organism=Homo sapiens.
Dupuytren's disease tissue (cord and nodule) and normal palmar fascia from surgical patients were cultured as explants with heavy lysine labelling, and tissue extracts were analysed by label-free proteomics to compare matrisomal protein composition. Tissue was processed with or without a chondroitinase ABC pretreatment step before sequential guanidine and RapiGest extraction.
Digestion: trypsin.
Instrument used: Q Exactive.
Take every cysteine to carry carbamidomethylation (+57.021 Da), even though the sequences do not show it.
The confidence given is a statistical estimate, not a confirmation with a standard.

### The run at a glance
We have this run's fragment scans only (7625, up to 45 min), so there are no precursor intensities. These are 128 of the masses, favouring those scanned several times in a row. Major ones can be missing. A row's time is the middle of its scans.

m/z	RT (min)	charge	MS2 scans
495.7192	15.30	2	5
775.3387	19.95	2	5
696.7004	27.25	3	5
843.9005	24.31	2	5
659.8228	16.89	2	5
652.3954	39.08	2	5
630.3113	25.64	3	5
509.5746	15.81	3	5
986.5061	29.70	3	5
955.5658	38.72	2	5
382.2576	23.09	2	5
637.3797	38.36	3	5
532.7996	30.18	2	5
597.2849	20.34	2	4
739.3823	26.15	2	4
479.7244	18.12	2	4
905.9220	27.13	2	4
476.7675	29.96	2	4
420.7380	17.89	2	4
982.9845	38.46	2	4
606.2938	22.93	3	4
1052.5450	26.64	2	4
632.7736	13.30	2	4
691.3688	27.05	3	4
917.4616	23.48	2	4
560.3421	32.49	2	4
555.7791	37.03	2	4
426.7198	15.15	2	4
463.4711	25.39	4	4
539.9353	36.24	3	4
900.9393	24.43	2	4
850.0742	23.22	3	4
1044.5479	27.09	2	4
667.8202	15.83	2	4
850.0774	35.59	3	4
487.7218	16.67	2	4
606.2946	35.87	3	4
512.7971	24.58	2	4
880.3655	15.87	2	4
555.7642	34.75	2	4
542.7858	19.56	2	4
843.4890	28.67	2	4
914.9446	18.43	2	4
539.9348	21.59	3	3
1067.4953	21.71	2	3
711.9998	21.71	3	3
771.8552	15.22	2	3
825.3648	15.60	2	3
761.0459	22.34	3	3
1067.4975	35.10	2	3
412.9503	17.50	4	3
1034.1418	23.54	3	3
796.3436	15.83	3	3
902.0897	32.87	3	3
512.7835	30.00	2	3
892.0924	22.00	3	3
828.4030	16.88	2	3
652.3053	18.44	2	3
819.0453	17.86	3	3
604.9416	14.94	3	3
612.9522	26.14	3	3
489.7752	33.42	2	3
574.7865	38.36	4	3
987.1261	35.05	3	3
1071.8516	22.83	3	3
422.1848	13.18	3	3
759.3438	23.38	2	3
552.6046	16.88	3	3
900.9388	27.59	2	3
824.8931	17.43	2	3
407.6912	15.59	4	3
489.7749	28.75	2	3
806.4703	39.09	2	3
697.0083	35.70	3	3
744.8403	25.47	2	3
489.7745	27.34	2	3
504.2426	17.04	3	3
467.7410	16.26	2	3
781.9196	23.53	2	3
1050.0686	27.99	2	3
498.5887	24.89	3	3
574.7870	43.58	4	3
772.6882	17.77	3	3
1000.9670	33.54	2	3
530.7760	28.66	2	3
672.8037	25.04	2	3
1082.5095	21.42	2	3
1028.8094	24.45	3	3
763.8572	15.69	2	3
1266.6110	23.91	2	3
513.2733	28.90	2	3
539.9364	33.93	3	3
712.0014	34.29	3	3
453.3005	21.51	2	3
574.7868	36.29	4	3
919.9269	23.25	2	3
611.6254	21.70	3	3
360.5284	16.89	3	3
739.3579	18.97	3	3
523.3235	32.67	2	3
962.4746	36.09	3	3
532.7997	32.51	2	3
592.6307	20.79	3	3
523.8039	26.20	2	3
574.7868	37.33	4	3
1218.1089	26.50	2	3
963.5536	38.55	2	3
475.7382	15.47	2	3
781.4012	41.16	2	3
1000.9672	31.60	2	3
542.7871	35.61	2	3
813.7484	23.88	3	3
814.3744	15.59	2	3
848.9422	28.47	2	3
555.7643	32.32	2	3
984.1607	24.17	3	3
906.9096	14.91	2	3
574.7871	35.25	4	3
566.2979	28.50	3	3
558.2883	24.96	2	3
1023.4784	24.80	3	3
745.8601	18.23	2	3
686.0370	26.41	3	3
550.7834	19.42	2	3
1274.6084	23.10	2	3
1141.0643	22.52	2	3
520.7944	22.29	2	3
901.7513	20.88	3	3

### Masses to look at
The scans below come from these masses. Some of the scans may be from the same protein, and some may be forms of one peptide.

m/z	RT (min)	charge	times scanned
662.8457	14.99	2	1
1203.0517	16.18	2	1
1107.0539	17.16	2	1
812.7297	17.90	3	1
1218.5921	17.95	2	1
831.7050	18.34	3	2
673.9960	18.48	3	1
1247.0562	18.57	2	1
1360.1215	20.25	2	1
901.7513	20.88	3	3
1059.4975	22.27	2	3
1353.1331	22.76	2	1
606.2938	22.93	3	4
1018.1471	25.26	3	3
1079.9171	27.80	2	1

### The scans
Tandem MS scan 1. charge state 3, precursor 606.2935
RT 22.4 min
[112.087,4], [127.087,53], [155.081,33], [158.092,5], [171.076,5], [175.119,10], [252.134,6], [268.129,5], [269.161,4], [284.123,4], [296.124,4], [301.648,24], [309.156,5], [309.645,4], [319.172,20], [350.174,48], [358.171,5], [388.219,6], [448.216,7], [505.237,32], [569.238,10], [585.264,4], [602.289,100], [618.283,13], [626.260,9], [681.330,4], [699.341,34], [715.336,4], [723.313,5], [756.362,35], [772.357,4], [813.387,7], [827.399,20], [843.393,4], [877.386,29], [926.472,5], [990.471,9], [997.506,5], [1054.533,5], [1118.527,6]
Candidate peptides:
* GPP(ox)GPM(ox)GPPGLAGPPGESGR [very low, 30%]
* GPP(ox)GP(ox)MGPPGLAGPPGESGR [very low, 20%]
* GPPGP(ox)M(ox)GPPGLAGPPGESGR [very low, 20%]
* GP(ox)P(ox)GPMGPPGLAGPPGESGR [very low, 15%]
The site of the modification is ambiguous.
Annotation, taking the likeliest candidate:
  175.119 y1
  319.172 y3
  448.216 y4
  505.237 y5
  602.289 y6
  301.648 y6²⁺
  699.341 y7
  350.174 y7²⁺
  756.362 y8
  827.399 y9
  997.506 y11
  155.081 b2
  268.129 b3
  569.238 b6
  626.260 b7
  723.313 b8
  877.386 b10
  990.471 b11
  1118.527 b13
  158.092 y1-NH3
  585.264 y6-NH3
  681.330 y7-H2O
  813.387 b10-CH4SO
  926.472 b11-CH4SO
  1054.533 b13-CH4SO
  127.087 a2
  171.076 int. P(ox)G
  252.134 int. GPP
  284.123 int. PGE
  309.156 int. GPPG
  112.087 R-NH3 immonium

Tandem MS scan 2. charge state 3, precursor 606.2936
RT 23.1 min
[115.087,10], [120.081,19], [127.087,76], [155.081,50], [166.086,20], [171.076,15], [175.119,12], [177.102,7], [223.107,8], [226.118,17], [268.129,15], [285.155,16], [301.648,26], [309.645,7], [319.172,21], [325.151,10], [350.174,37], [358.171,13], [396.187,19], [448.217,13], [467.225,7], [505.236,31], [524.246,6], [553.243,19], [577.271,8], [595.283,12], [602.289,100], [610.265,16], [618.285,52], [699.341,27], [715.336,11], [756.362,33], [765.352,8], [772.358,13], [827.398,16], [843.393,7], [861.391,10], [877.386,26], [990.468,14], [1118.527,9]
Candidate peptides:
* GPP(ox)GPMGPP(ox)GLAGPPGESGR [moderate, 65%]
* GP(ox)PGPMGPP(ox)GLAGPPGESGR [very low, 5%]
The site of the modification is ambiguous.
Annotation, taking the likeliest candidate:
  175.119 y1
  319.172 y3
  448.217 y4
  505.236 y5
  602.289 y6
  301.648 y6²⁺
  699.341 y7
  350.174 y7²⁺
  756.362 y8
  827.398 y9
  155.081 b2
  268.129 b3
  325.151 b4
  553.243 b6
  610.265 b7
  877.386 b10
  990.468 b11
  1118.527 b13
  127.087 a2
  171.076 int. P(ox)G
  226.118 int. AGP

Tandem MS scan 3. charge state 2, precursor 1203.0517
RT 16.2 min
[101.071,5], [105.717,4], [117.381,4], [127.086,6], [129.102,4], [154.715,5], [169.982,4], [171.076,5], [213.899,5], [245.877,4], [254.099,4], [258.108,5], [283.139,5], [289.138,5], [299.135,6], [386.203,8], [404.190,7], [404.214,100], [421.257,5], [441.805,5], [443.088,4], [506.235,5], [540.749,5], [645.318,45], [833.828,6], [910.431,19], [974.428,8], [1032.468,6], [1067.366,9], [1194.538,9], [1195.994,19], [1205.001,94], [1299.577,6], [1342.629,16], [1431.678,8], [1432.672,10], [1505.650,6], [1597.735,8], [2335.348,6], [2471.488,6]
Candidate peptides:
* GPSGPQGP(ox)GGP(ox)P(ox)GPKGNSGEP(ox)GAP(ox)GSK [very low, 15%]
* GPSGPQGP(ox)GGPP(ox)GP(ox)KGNSGEP(ox)GAP(ox)GSK [very low, 15%]
The site of the modification is ambiguous.
Annotation, taking the likeliest candidate:
  404.214 y4
  645.318 y7
  1032.468 y11
  1597.735 y17
  299.135 b4
  129.102 y1-H2O
  386.203 y4-H2O
  506.235 b6-H2O
  1299.577 b15-NH3
  127.086 a2
  1194.538 prec-NH3²⁺
  171.076 int. GP(ox)
  258.108 int. P(ox)GS
  283.139 int. GPQ
  101.071 Q immonium

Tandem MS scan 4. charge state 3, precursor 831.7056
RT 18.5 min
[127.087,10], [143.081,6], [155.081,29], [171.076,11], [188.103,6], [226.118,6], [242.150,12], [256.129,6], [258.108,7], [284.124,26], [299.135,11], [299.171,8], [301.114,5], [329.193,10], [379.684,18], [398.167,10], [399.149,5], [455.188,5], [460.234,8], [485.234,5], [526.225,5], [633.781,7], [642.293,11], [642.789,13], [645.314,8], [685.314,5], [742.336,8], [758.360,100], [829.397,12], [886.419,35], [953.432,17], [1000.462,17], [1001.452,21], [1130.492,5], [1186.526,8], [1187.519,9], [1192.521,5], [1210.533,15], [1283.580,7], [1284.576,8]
Candidate peptides:
* GDAGPAGP(ox)KGEP(ox)GSPGENGAP(ox)GQMGPR [moderate, 65%]
Annotation:
  329.193 y3
  460.234 y4
  645.314 y6
  758.360 y7
  379.684 y7²⁺
  829.397 y8
  886.419 y9
  1000.462 y10
  1186.526 y12
  1283.580 y13
  642.293 y13²⁺
  301.114 b4
  398.167 b5
  526.225 b7
  953.432 b11
  1210.533 b14
  633.781 y13-NH3²⁺
  1192.521 b14-H2O
  127.087 int. GP-CO
  143.081 int. GP(ox)-CO
  155.081 int. GP
  171.076 int. GP(ox)
  226.118 int. AGP
  242.150 int. P(ox)K
  258.108 int. P(ox)GS
  284.124 int. PGE
  299.135 int. P(ox)GQ
  299.171 int. GP(ox)K
  455.188 int. PGENG
  642.789 y13²⁺ isotope
  1187.519 y12 isotope
  1284.576 y13 isotope

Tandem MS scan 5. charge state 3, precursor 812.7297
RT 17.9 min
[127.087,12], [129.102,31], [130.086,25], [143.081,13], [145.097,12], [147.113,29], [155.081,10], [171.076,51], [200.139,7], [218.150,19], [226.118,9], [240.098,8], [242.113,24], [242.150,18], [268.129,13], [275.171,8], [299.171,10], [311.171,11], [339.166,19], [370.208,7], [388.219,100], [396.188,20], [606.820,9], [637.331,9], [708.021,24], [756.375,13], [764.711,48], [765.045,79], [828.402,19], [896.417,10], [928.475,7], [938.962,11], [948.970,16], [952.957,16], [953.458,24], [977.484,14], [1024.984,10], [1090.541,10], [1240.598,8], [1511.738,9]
Candidate peptides:
* GSP(ox)GPAGP(ox)KGSP(ox)GEAGRP(ox)GEAGLP(ox)GAK [very low, 35%]
Annotation:
  147.113 y1
  218.150 y2
  275.171 y3
  388.219 y4
  928.475 y10
  606.820 y13²⁺
  1511.738 y16
  756.375 y16²⁺
  828.402 y18²⁺
  948.970 y20²⁺
  977.484 y21²⁺
  764.711 y25³⁺
  1024.984 b23²⁺
  129.102 y1-H2O
  130.086 y1-NH3
  200.139 y2-H2O
  370.208 y4-H2O
  240.098 b3-H2O
  226.118 int. GPA
  242.113 int. AGP(ox)
  242.150 int. AGL
  268.129 int. P(ox)GP
  299.171 int. GP(ox)K
  339.166 int. P(ox)GPA
  396.188 int. P(ox)GPAG
  765.045 y25³⁺ isotope

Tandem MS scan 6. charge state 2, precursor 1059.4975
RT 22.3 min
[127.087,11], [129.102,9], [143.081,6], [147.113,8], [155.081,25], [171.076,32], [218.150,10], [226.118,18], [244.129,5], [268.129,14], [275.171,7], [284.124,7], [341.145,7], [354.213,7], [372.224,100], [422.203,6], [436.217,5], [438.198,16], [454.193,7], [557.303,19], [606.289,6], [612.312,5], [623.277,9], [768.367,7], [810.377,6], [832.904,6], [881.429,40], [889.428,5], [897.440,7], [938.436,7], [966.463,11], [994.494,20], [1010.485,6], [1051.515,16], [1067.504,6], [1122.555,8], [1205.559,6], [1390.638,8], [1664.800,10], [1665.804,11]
Candidate peptides:
* GEPGP(ox)P(ox)GPAGFAGPPGADGQPGAK [low, 60%]
* GEP(ox)GPP(ox)GPAGFAGPPGADGQPGAK [very low, 10%]
The site of the modification is ambiguous.
Annotation, taking the likeliest candidate:
  147.113 y1
  218.150 y2
  275.171 y3
  372.224 y4
  557.303 y6
  897.440 y10
  994.494 y11
  1051.515 y12
  1122.555 y13
  1664.800 y19
  832.904 y19²⁺
  889.428 y20²⁺
  966.463 y22²⁺
  284.124 b3
  341.145 b4
  454.193 b5
  129.102 y1-H2O
  354.213 y4-H2O
  127.087 int. PG-CO
  143.081 int. GP(ox)-CO
  155.081 int. PG
  171.076 int. GP(ox)
  226.118 int. QP
  268.129 int. PGP(ox)
  438.198 int. PGP(ox)P(ox)G
  1665.804 y19 isotope

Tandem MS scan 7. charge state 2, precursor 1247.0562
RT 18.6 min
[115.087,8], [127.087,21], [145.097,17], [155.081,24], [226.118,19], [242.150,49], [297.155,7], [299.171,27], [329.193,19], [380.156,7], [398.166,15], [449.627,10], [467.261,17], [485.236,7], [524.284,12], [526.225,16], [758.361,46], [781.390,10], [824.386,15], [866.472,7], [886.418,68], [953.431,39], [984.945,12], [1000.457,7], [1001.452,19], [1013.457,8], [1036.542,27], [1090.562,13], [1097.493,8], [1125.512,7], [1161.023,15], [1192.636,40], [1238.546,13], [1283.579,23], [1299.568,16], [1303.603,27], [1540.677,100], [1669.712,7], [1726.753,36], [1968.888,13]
Candidate peptides:
* GDAGPAGP(ox)KGEP(ox)GSPGENGAP(ox)GQMGPR [very low, 20%]
* GDAGPAGP(ox)KGEPGSP(ox)GENGAP(ox)GQMGPR [very low, 15%]
The site of the modification is ambiguous.
Annotation, taking the likeliest candidate:
  329.193 y3
  758.361 y7
  886.418 y9
  1000.457 y10
  1283.579 y13
  1540.677 y16
  1669.712 y17
  1726.753 y18
  1125.512 y24²⁺
  1161.023 y25²⁺
  398.166 b5
  526.225 b7
  824.386 b10
  953.431 b11
  380.156 b5-H2O
  1238.546 prec-NH3²⁺
  127.087 int. GP-CO
  155.081 int. GP
  226.118 int. AGP
  242.150 int. P(ox)K
  297.155 int. AGPA
  299.171 int. GP(ox)K
  467.261 int. PAGP(ox)K
  524.284 int. PAGP(ox)KG

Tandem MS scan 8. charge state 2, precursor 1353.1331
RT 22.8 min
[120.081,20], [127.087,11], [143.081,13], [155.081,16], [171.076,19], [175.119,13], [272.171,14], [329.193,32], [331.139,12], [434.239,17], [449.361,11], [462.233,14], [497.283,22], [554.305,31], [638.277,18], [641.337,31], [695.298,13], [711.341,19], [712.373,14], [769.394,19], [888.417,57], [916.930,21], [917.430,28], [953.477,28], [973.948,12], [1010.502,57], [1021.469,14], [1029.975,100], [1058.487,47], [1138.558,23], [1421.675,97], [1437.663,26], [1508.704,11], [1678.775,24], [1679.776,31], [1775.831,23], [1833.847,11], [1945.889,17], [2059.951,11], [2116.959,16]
Candidate peptides:
* GFSGLQGP(ox)P(ox)GPP(ox)GSPGEQGPSGASGPAGPR [moderate, 75%]
Annotation:
  175.119 y1
  272.171 y2
  329.193 y3
  497.283 y5
  554.305 y6
  641.337 y7
  712.373 y8
  769.394 y9
  953.477 y11
  1010.502 y12
  1138.558 y13
  1421.675 y16
  711.341 y16²⁺
  1508.704 y17
  1678.775 y19
  1775.831 y20
  888.417 y20²⁺
  916.930 y21²⁺
  1945.889 y22
  1029.975 y23²⁺
  1058.487 y24²⁺
  462.233 b5
  1021.469 y23-NH3²⁺
  331.139 b4-H2O
  434.239 a5
  127.087 int. GP-CO
  143.081 int. GP(ox)-CO
  155.081 int. GP
  171.076 int. GP(ox)
  120.081 F immonium
  917.430 y21²⁺ isotope
  1679.776 y19 isotope

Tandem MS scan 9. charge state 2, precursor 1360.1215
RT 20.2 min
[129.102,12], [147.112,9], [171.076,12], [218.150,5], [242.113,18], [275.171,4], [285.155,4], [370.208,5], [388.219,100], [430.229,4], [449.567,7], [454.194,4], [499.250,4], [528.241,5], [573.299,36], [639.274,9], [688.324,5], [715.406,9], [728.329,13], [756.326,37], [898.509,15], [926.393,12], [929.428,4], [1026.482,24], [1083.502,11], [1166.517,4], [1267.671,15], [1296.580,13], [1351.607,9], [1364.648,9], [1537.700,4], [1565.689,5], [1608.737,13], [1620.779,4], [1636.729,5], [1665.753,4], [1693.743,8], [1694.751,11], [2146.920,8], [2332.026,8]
Candidate peptides:
* GAP(ox)GDRGEP(ox)GPP(ox)GPAGFAGPP(ox)GADGQP(ox)GAK [very low, 35%]
Annotation:
  147.112 y1
  218.150 y2
  275.171 y3
  388.219 y4
  573.299 y6
  688.324 y7
  929.428 y10
  1026.482 y11
  1083.502 y12
  242.113 b3
  756.326 b8
  926.393 b10
  1565.689 b17
  1636.729 b18
  1693.743 b19
  2146.920 b24
  2332.026 b26
  1166.517 b26²⁺
  129.102 y1-H2O
  370.208 y4-H2O
  499.250 y5-NH3
  728.329 a8
  1537.700 a17
  1608.737 a18
  1665.753 a19
  1351.607 prec-NH3²⁺
  171.076 int. P(ox)G
  454.194 int. PP(ox)GAD
  1694.751 b19 isotope

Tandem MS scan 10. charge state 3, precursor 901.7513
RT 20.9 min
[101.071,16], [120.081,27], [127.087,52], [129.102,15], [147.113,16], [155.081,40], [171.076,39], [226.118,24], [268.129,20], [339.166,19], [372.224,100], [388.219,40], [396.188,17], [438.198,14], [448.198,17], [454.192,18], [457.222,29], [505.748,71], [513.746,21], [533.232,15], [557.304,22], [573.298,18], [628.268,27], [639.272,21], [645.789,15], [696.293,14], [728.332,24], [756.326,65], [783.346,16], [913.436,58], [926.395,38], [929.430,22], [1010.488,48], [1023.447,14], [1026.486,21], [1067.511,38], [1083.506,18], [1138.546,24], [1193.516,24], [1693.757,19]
Candidate peptides:
* GAP(ox)GDRGEP(ox)GPP(ox)GPAGFAGPPGADGQP(ox)GAK [very low, 20%]
* GAP(ox)GDRGEP(ox)GPP(ox)GPAGFAGPP(ox)GADGQPGAK [very low, 20%]
The site of the modification is ambiguous.
Annotation, taking the likeliest candidate:
  147.113 y1
  388.219 y4
  573.298 y6
  913.436 y10
  457.222 y10²⁺
  1010.488 y11
  505.748 y11²⁺
  1067.511 y12
  1138.546 y13
  756.326 b8
  926.395 b10
  1023.447 b11
  1193.516 b13
  645.789 b14²⁺
  783.346 b17²⁺
  1693.757 b19
  129.102 y1-H2O
  101.071 a2
  728.332 a8
  127.087 int. GP-CO
  155.081 int. GP
  171.076 int. P(ox)G
  226.118 int. GPA
  268.129 int. P(ox)GP
  339.166 int. P(ox)GPA
  396.188 int. P(ox)GPAG
  438.198 int. P(ox)GPP(ox)G
  628.268 int. P(ox)GDRGE
  120.081 F immonium

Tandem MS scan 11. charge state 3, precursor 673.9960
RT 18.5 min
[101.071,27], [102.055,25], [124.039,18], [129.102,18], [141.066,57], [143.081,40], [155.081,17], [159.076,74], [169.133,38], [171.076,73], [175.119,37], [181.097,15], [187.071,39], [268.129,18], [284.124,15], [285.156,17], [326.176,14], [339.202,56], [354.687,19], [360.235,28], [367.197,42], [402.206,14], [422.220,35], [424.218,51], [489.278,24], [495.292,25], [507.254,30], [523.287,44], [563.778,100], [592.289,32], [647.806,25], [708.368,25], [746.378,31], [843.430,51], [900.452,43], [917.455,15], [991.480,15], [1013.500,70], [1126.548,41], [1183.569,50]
Candidate peptides:
* GEP(ox)GPVGVQGP(ox)P(ox)GPAGEEGKR [low, 50%]
* GEPGP(ox)VGVQGP(ox)P(ox)GPAGEEGKR [very low, 10%]
The site of the modification is ambiguous.
Annotation, taking the likeliest candidate:
  175.119 y1
  360.235 y3
  489.278 y4
  746.378 y7
  843.430 y8
  422.220 y8²⁺
  900.452 y9
  1013.500 y10
  507.254 y10²⁺
  1126.548 y11
  563.778 y11²⁺
  1183.569 y12
  592.289 y12²⁺
  917.455 y19²⁺
  187.071 b2
  647.806 y13-NH3²⁺
  159.076 a2
  143.081 int. P(ox)G-CO
  155.081 int. GP
  171.076 int. P(ox)G
  268.129 int. P(ox)GP
  284.124 int. GP(ox)P(ox)
  285.156 int. GVQ
  367.197 int. P(ox)GPV
  424.218 int. P(ox)GPVG
  523.287 int. P(ox)GPVGV
  101.071 Q immonium
  102.055 E immonium

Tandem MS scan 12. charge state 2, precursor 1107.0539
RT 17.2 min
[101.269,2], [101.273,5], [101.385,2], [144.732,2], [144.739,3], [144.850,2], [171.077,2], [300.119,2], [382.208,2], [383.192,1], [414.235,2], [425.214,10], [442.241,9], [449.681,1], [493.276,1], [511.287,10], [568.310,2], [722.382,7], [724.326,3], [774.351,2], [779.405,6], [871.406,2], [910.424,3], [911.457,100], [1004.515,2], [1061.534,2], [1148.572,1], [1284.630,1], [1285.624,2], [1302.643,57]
Candidate peptides: not identified

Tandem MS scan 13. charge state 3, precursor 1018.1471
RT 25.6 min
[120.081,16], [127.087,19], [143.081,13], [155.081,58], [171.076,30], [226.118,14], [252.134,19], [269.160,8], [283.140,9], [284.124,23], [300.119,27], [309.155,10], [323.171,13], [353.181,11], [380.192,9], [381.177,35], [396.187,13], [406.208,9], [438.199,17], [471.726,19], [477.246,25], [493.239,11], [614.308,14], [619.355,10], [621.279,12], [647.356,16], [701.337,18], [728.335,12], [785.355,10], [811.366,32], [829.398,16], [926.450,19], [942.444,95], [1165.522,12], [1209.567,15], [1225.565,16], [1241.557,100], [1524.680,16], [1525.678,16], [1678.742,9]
Candidate peptides:
* GLPGPPGAP(ox)GPQGFQGPPGEP(ox)GEP(ox)GASGPMGPR [very low, 25%]
* GLP(ox)GPPGAPGPQGFQGPPGEP(ox)GEP(ox)GASGPMGPR [very low, 5%]
The site of the modification is ambiguous.
Annotation, taking the likeliest candidate:
  614.308 y6
  701.337 y7
  829.398 y9
  942.444 y10
  471.726 y10²⁺
  1241.557 y13
  621.279 y13²⁺
  1524.680 y16
  811.366 y17²⁺
  1678.742 y18
  647.356 b8
  619.355 a8
  127.087 int. PG-CO
  143.081 int. P(ox)G-CO
  155.081 int. PG
  171.076 int. P(ox)G
  226.118 int. PQ
  252.134 int. PGP
  283.140 int. GPQ
  284.124 int. PGE
  300.119 int. GEP(ox)
  309.155 int. GPPG
  323.171 int. PPGA
  380.192 int. QGPP
  381.177 int. PPGE
  396.187 int. P(ox)GPQ
  406.208 int. PGPPG
  477.246 int. PGPPGA
  493.239 int. PPGAP(ox)G
  120.081 F immonium
  1525.678 y16 isotope

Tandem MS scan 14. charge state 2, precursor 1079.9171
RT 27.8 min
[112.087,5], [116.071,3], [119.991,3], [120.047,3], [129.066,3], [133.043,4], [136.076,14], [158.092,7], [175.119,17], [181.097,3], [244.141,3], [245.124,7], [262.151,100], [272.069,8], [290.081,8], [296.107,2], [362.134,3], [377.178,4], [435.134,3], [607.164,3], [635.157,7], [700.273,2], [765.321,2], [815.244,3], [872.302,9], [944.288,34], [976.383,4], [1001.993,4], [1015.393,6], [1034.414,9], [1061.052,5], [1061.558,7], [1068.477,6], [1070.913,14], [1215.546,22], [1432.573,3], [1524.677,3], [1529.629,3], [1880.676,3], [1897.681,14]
Candidate peptides: not identified

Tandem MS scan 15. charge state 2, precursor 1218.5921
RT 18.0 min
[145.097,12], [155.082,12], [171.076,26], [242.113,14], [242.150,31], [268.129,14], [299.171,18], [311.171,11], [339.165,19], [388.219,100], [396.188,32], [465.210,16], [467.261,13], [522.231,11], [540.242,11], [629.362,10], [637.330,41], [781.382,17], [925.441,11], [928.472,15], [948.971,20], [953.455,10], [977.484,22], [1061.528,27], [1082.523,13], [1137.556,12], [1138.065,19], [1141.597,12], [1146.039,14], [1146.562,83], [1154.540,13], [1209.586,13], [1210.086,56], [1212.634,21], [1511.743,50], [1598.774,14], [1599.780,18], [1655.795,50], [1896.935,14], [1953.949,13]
Candidate peptides:
* GSP(ox)GPAGP(ox)KGSP(ox)GEAGRP(ox)GEAGLP(ox)GAK [very low, 35%]
Annotation:
  388.219 y4
  629.362 y7
  928.472 y10
  1141.597 y12
  1212.634 y13
  1511.743 y16
  1598.774 y17
  1655.795 y18
  1896.935 y20
  948.971 y20²⁺
  1953.949 y21
  977.484 y21²⁺
  1061.528 y23²⁺
  1146.562 y25²⁺
  540.242 b7
  781.382 b9
  925.441 b11
  1137.556 y25-H2O²⁺
  465.210 b6-H2O
  522.231 b7-H2O
  1209.586 prec-H2O²⁺
  1210.086 prec-NH3²⁺
  155.082 int. GP
  171.076 int. P(ox)G
  242.113 int. AGP(ox)
  242.150 int. P(ox)K
  268.129 int. P(ox)GP
  299.171 int. GP(ox)K
  339.165 int. P(ox)GPA
  396.188 int. P(ox)GPAG
  467.261 int. PAGP(ox)K
  1138.065 y25-H2O²⁺ isotope
  1599.780 y17 isotope

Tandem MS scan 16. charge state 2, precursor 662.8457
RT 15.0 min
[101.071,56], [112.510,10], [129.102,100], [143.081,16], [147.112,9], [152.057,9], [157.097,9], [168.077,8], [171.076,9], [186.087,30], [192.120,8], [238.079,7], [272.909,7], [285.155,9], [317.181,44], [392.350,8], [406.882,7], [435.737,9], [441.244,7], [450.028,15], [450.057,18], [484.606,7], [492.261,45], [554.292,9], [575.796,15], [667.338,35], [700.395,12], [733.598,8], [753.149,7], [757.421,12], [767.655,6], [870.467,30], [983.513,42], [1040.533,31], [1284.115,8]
Candidate peptides:
* GVQGP(ox)P(ox)GPTGKP(ox)GK [moderate, 75%]
Annotation:
  147.112 y1
  317.181 y3
  700.395 y7
  757.421 y8
  870.467 y9
  435.737 y9²⁺
  983.513 y10
  492.261 y10²⁺
  1040.533 y11
  157.097 b2
  285.155 b3
  575.796 y12-H2O²⁺
  129.102 a2
  143.081 int. GP(ox)-CO
  171.076 int. GP(ox)
  186.087 int. QG
  554.292 int. P(ox)GPTGK
  101.071 Q immonium

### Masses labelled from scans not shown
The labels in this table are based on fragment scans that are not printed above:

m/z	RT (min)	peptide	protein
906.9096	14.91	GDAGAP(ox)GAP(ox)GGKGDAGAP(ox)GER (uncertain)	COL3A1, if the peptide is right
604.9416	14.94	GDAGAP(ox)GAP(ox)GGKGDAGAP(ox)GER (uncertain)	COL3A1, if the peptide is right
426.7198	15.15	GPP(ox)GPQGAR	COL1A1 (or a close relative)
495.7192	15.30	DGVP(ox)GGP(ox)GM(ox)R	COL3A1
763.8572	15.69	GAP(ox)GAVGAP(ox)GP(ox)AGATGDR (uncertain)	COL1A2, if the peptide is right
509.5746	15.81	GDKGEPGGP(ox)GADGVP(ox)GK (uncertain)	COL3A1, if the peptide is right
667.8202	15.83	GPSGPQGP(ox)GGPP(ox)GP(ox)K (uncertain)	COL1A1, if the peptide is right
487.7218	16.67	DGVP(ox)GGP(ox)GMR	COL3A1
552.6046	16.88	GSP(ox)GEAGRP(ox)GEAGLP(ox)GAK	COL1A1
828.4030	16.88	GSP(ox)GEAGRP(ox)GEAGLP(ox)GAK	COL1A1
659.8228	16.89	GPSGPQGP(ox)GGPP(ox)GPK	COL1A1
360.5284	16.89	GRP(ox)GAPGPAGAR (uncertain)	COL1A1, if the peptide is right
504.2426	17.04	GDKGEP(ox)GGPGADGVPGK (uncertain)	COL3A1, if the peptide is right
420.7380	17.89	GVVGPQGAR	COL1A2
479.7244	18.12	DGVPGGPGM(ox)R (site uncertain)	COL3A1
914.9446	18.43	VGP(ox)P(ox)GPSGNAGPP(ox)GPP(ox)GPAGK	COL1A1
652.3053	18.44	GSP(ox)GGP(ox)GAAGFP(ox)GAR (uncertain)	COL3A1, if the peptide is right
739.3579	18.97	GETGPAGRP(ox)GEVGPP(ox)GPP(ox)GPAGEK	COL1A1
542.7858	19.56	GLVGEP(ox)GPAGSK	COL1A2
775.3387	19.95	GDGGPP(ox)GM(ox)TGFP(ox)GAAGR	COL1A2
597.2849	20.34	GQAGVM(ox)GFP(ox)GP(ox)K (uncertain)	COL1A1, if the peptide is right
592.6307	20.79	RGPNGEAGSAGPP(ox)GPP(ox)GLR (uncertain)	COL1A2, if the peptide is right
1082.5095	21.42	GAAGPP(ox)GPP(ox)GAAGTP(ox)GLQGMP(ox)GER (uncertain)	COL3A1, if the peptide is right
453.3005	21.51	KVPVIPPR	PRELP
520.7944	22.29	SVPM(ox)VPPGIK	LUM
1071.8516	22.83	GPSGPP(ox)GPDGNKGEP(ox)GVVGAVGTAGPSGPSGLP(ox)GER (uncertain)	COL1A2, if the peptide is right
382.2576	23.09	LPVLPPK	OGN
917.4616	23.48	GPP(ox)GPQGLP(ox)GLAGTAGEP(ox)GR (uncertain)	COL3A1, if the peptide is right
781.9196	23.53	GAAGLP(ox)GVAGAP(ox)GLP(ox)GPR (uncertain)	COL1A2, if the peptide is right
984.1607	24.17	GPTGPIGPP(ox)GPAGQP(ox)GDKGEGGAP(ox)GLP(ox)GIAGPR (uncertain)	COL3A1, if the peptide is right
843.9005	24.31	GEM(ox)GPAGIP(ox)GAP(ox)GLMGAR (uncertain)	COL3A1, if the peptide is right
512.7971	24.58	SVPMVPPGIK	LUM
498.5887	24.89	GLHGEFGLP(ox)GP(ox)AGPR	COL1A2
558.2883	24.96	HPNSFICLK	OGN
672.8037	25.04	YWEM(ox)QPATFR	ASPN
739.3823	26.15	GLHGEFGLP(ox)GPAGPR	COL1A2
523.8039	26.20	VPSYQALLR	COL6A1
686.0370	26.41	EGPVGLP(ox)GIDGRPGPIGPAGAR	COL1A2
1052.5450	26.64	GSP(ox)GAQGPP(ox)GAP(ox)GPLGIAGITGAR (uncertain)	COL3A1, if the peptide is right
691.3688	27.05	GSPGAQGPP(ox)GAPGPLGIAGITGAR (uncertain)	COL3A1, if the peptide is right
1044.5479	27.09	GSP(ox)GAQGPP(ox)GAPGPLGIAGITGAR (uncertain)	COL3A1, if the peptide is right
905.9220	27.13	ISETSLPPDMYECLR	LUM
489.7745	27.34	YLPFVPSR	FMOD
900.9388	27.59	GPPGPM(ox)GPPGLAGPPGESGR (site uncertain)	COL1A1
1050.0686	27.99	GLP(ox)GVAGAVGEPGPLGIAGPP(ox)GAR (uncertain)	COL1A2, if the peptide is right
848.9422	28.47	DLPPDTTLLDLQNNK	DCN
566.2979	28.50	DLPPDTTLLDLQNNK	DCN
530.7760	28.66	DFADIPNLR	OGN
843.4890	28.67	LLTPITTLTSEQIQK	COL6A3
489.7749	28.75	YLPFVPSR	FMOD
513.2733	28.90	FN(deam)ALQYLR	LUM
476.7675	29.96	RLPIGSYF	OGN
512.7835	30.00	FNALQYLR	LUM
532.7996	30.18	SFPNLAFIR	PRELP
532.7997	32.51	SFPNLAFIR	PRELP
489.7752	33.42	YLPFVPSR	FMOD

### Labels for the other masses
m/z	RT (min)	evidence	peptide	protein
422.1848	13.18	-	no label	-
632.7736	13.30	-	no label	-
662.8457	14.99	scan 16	GVQGP(ox)P(ox)GPTGKP(ox)GK (uncertain)	COL11A1, if the peptide is right
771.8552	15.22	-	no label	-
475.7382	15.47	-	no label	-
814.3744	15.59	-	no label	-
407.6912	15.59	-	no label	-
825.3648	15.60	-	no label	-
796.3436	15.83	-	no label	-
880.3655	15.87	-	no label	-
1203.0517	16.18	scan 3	GPSGPQGP(ox)GGP(ox)P(ox)GPKGNSGEP(ox)GAP(ox)GSK (only a guess)	COL1A1, if the peptide is right
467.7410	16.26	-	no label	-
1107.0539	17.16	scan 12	no label	-
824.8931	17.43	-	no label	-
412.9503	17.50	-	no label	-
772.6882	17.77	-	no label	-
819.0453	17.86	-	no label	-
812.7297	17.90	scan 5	GSP(ox)GPAGP(ox)KGSP(ox)GEAGRP(ox)GEAGLP(ox)GAK (only a guess)	COL1A1, if the peptide is right
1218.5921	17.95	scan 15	GSP(ox)GPAGP(ox)KGSP(ox)GEAGRP(ox)GEAGLP(ox)GAK (only a guess)	COL1A1, if the peptide is right
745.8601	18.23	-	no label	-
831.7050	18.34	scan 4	GDAGPAGP(ox)KGEP(ox)GSPGENGAP(ox)GQMGPR (uncertain)	COL1A1, if the peptide is right
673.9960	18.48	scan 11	GEP(ox)GPVGVQGP(ox)P(ox)GPAGEEGKR (uncertain)	COL1A1, if the peptide is right
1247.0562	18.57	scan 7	GDAGPAGP(ox)KGEP(ox)GSPGENGAP(ox)GQMGPR (only a guess)	COL1A1, if the peptide is right
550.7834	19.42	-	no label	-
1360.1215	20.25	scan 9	GAP(ox)GDRGEP(ox)GPP(ox)GPAGFAGPP(ox)GADGQP(ox)GAK (only a guess)	COL1A1, if the peptide is right
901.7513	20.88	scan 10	GAP(ox)GDRGEP(ox)GPP(ox)GPAGFAGPPGADGQP(ox)GAK (only a guess)	COL1A1, if the peptide is right
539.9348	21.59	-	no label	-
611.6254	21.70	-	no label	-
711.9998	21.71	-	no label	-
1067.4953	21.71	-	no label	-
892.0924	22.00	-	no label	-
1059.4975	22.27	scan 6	GEPGP(ox)P(ox)GPAGFAGPPGADGQPGAK (uncertain)	COL1A1, if the peptide is right
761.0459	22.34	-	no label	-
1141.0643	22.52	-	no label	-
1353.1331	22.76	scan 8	GFSGLQGP(ox)P(ox)GPP(ox)GSPGEQGPSGASGPAGPR (uncertain)	COL1A1, if the peptide is right
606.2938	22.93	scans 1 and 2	GPP(ox)GPMGPP(ox)GLAGPPGESGR (uncertain)	COL1A1, if the peptide is right
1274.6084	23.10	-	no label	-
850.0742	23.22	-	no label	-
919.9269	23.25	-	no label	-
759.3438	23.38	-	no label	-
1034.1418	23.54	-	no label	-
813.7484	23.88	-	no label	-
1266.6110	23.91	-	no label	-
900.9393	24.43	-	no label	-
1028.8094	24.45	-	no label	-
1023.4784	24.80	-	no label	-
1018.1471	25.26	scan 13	GLPGPPGAP(ox)GPQGFQGPPGEP(ox)GEP(ox)GASGPMGPR (only a guess)	COL1A1, if the peptide is right
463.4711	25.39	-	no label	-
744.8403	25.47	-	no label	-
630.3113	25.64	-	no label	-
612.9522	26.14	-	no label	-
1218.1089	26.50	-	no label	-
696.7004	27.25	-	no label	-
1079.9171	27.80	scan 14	no label	-
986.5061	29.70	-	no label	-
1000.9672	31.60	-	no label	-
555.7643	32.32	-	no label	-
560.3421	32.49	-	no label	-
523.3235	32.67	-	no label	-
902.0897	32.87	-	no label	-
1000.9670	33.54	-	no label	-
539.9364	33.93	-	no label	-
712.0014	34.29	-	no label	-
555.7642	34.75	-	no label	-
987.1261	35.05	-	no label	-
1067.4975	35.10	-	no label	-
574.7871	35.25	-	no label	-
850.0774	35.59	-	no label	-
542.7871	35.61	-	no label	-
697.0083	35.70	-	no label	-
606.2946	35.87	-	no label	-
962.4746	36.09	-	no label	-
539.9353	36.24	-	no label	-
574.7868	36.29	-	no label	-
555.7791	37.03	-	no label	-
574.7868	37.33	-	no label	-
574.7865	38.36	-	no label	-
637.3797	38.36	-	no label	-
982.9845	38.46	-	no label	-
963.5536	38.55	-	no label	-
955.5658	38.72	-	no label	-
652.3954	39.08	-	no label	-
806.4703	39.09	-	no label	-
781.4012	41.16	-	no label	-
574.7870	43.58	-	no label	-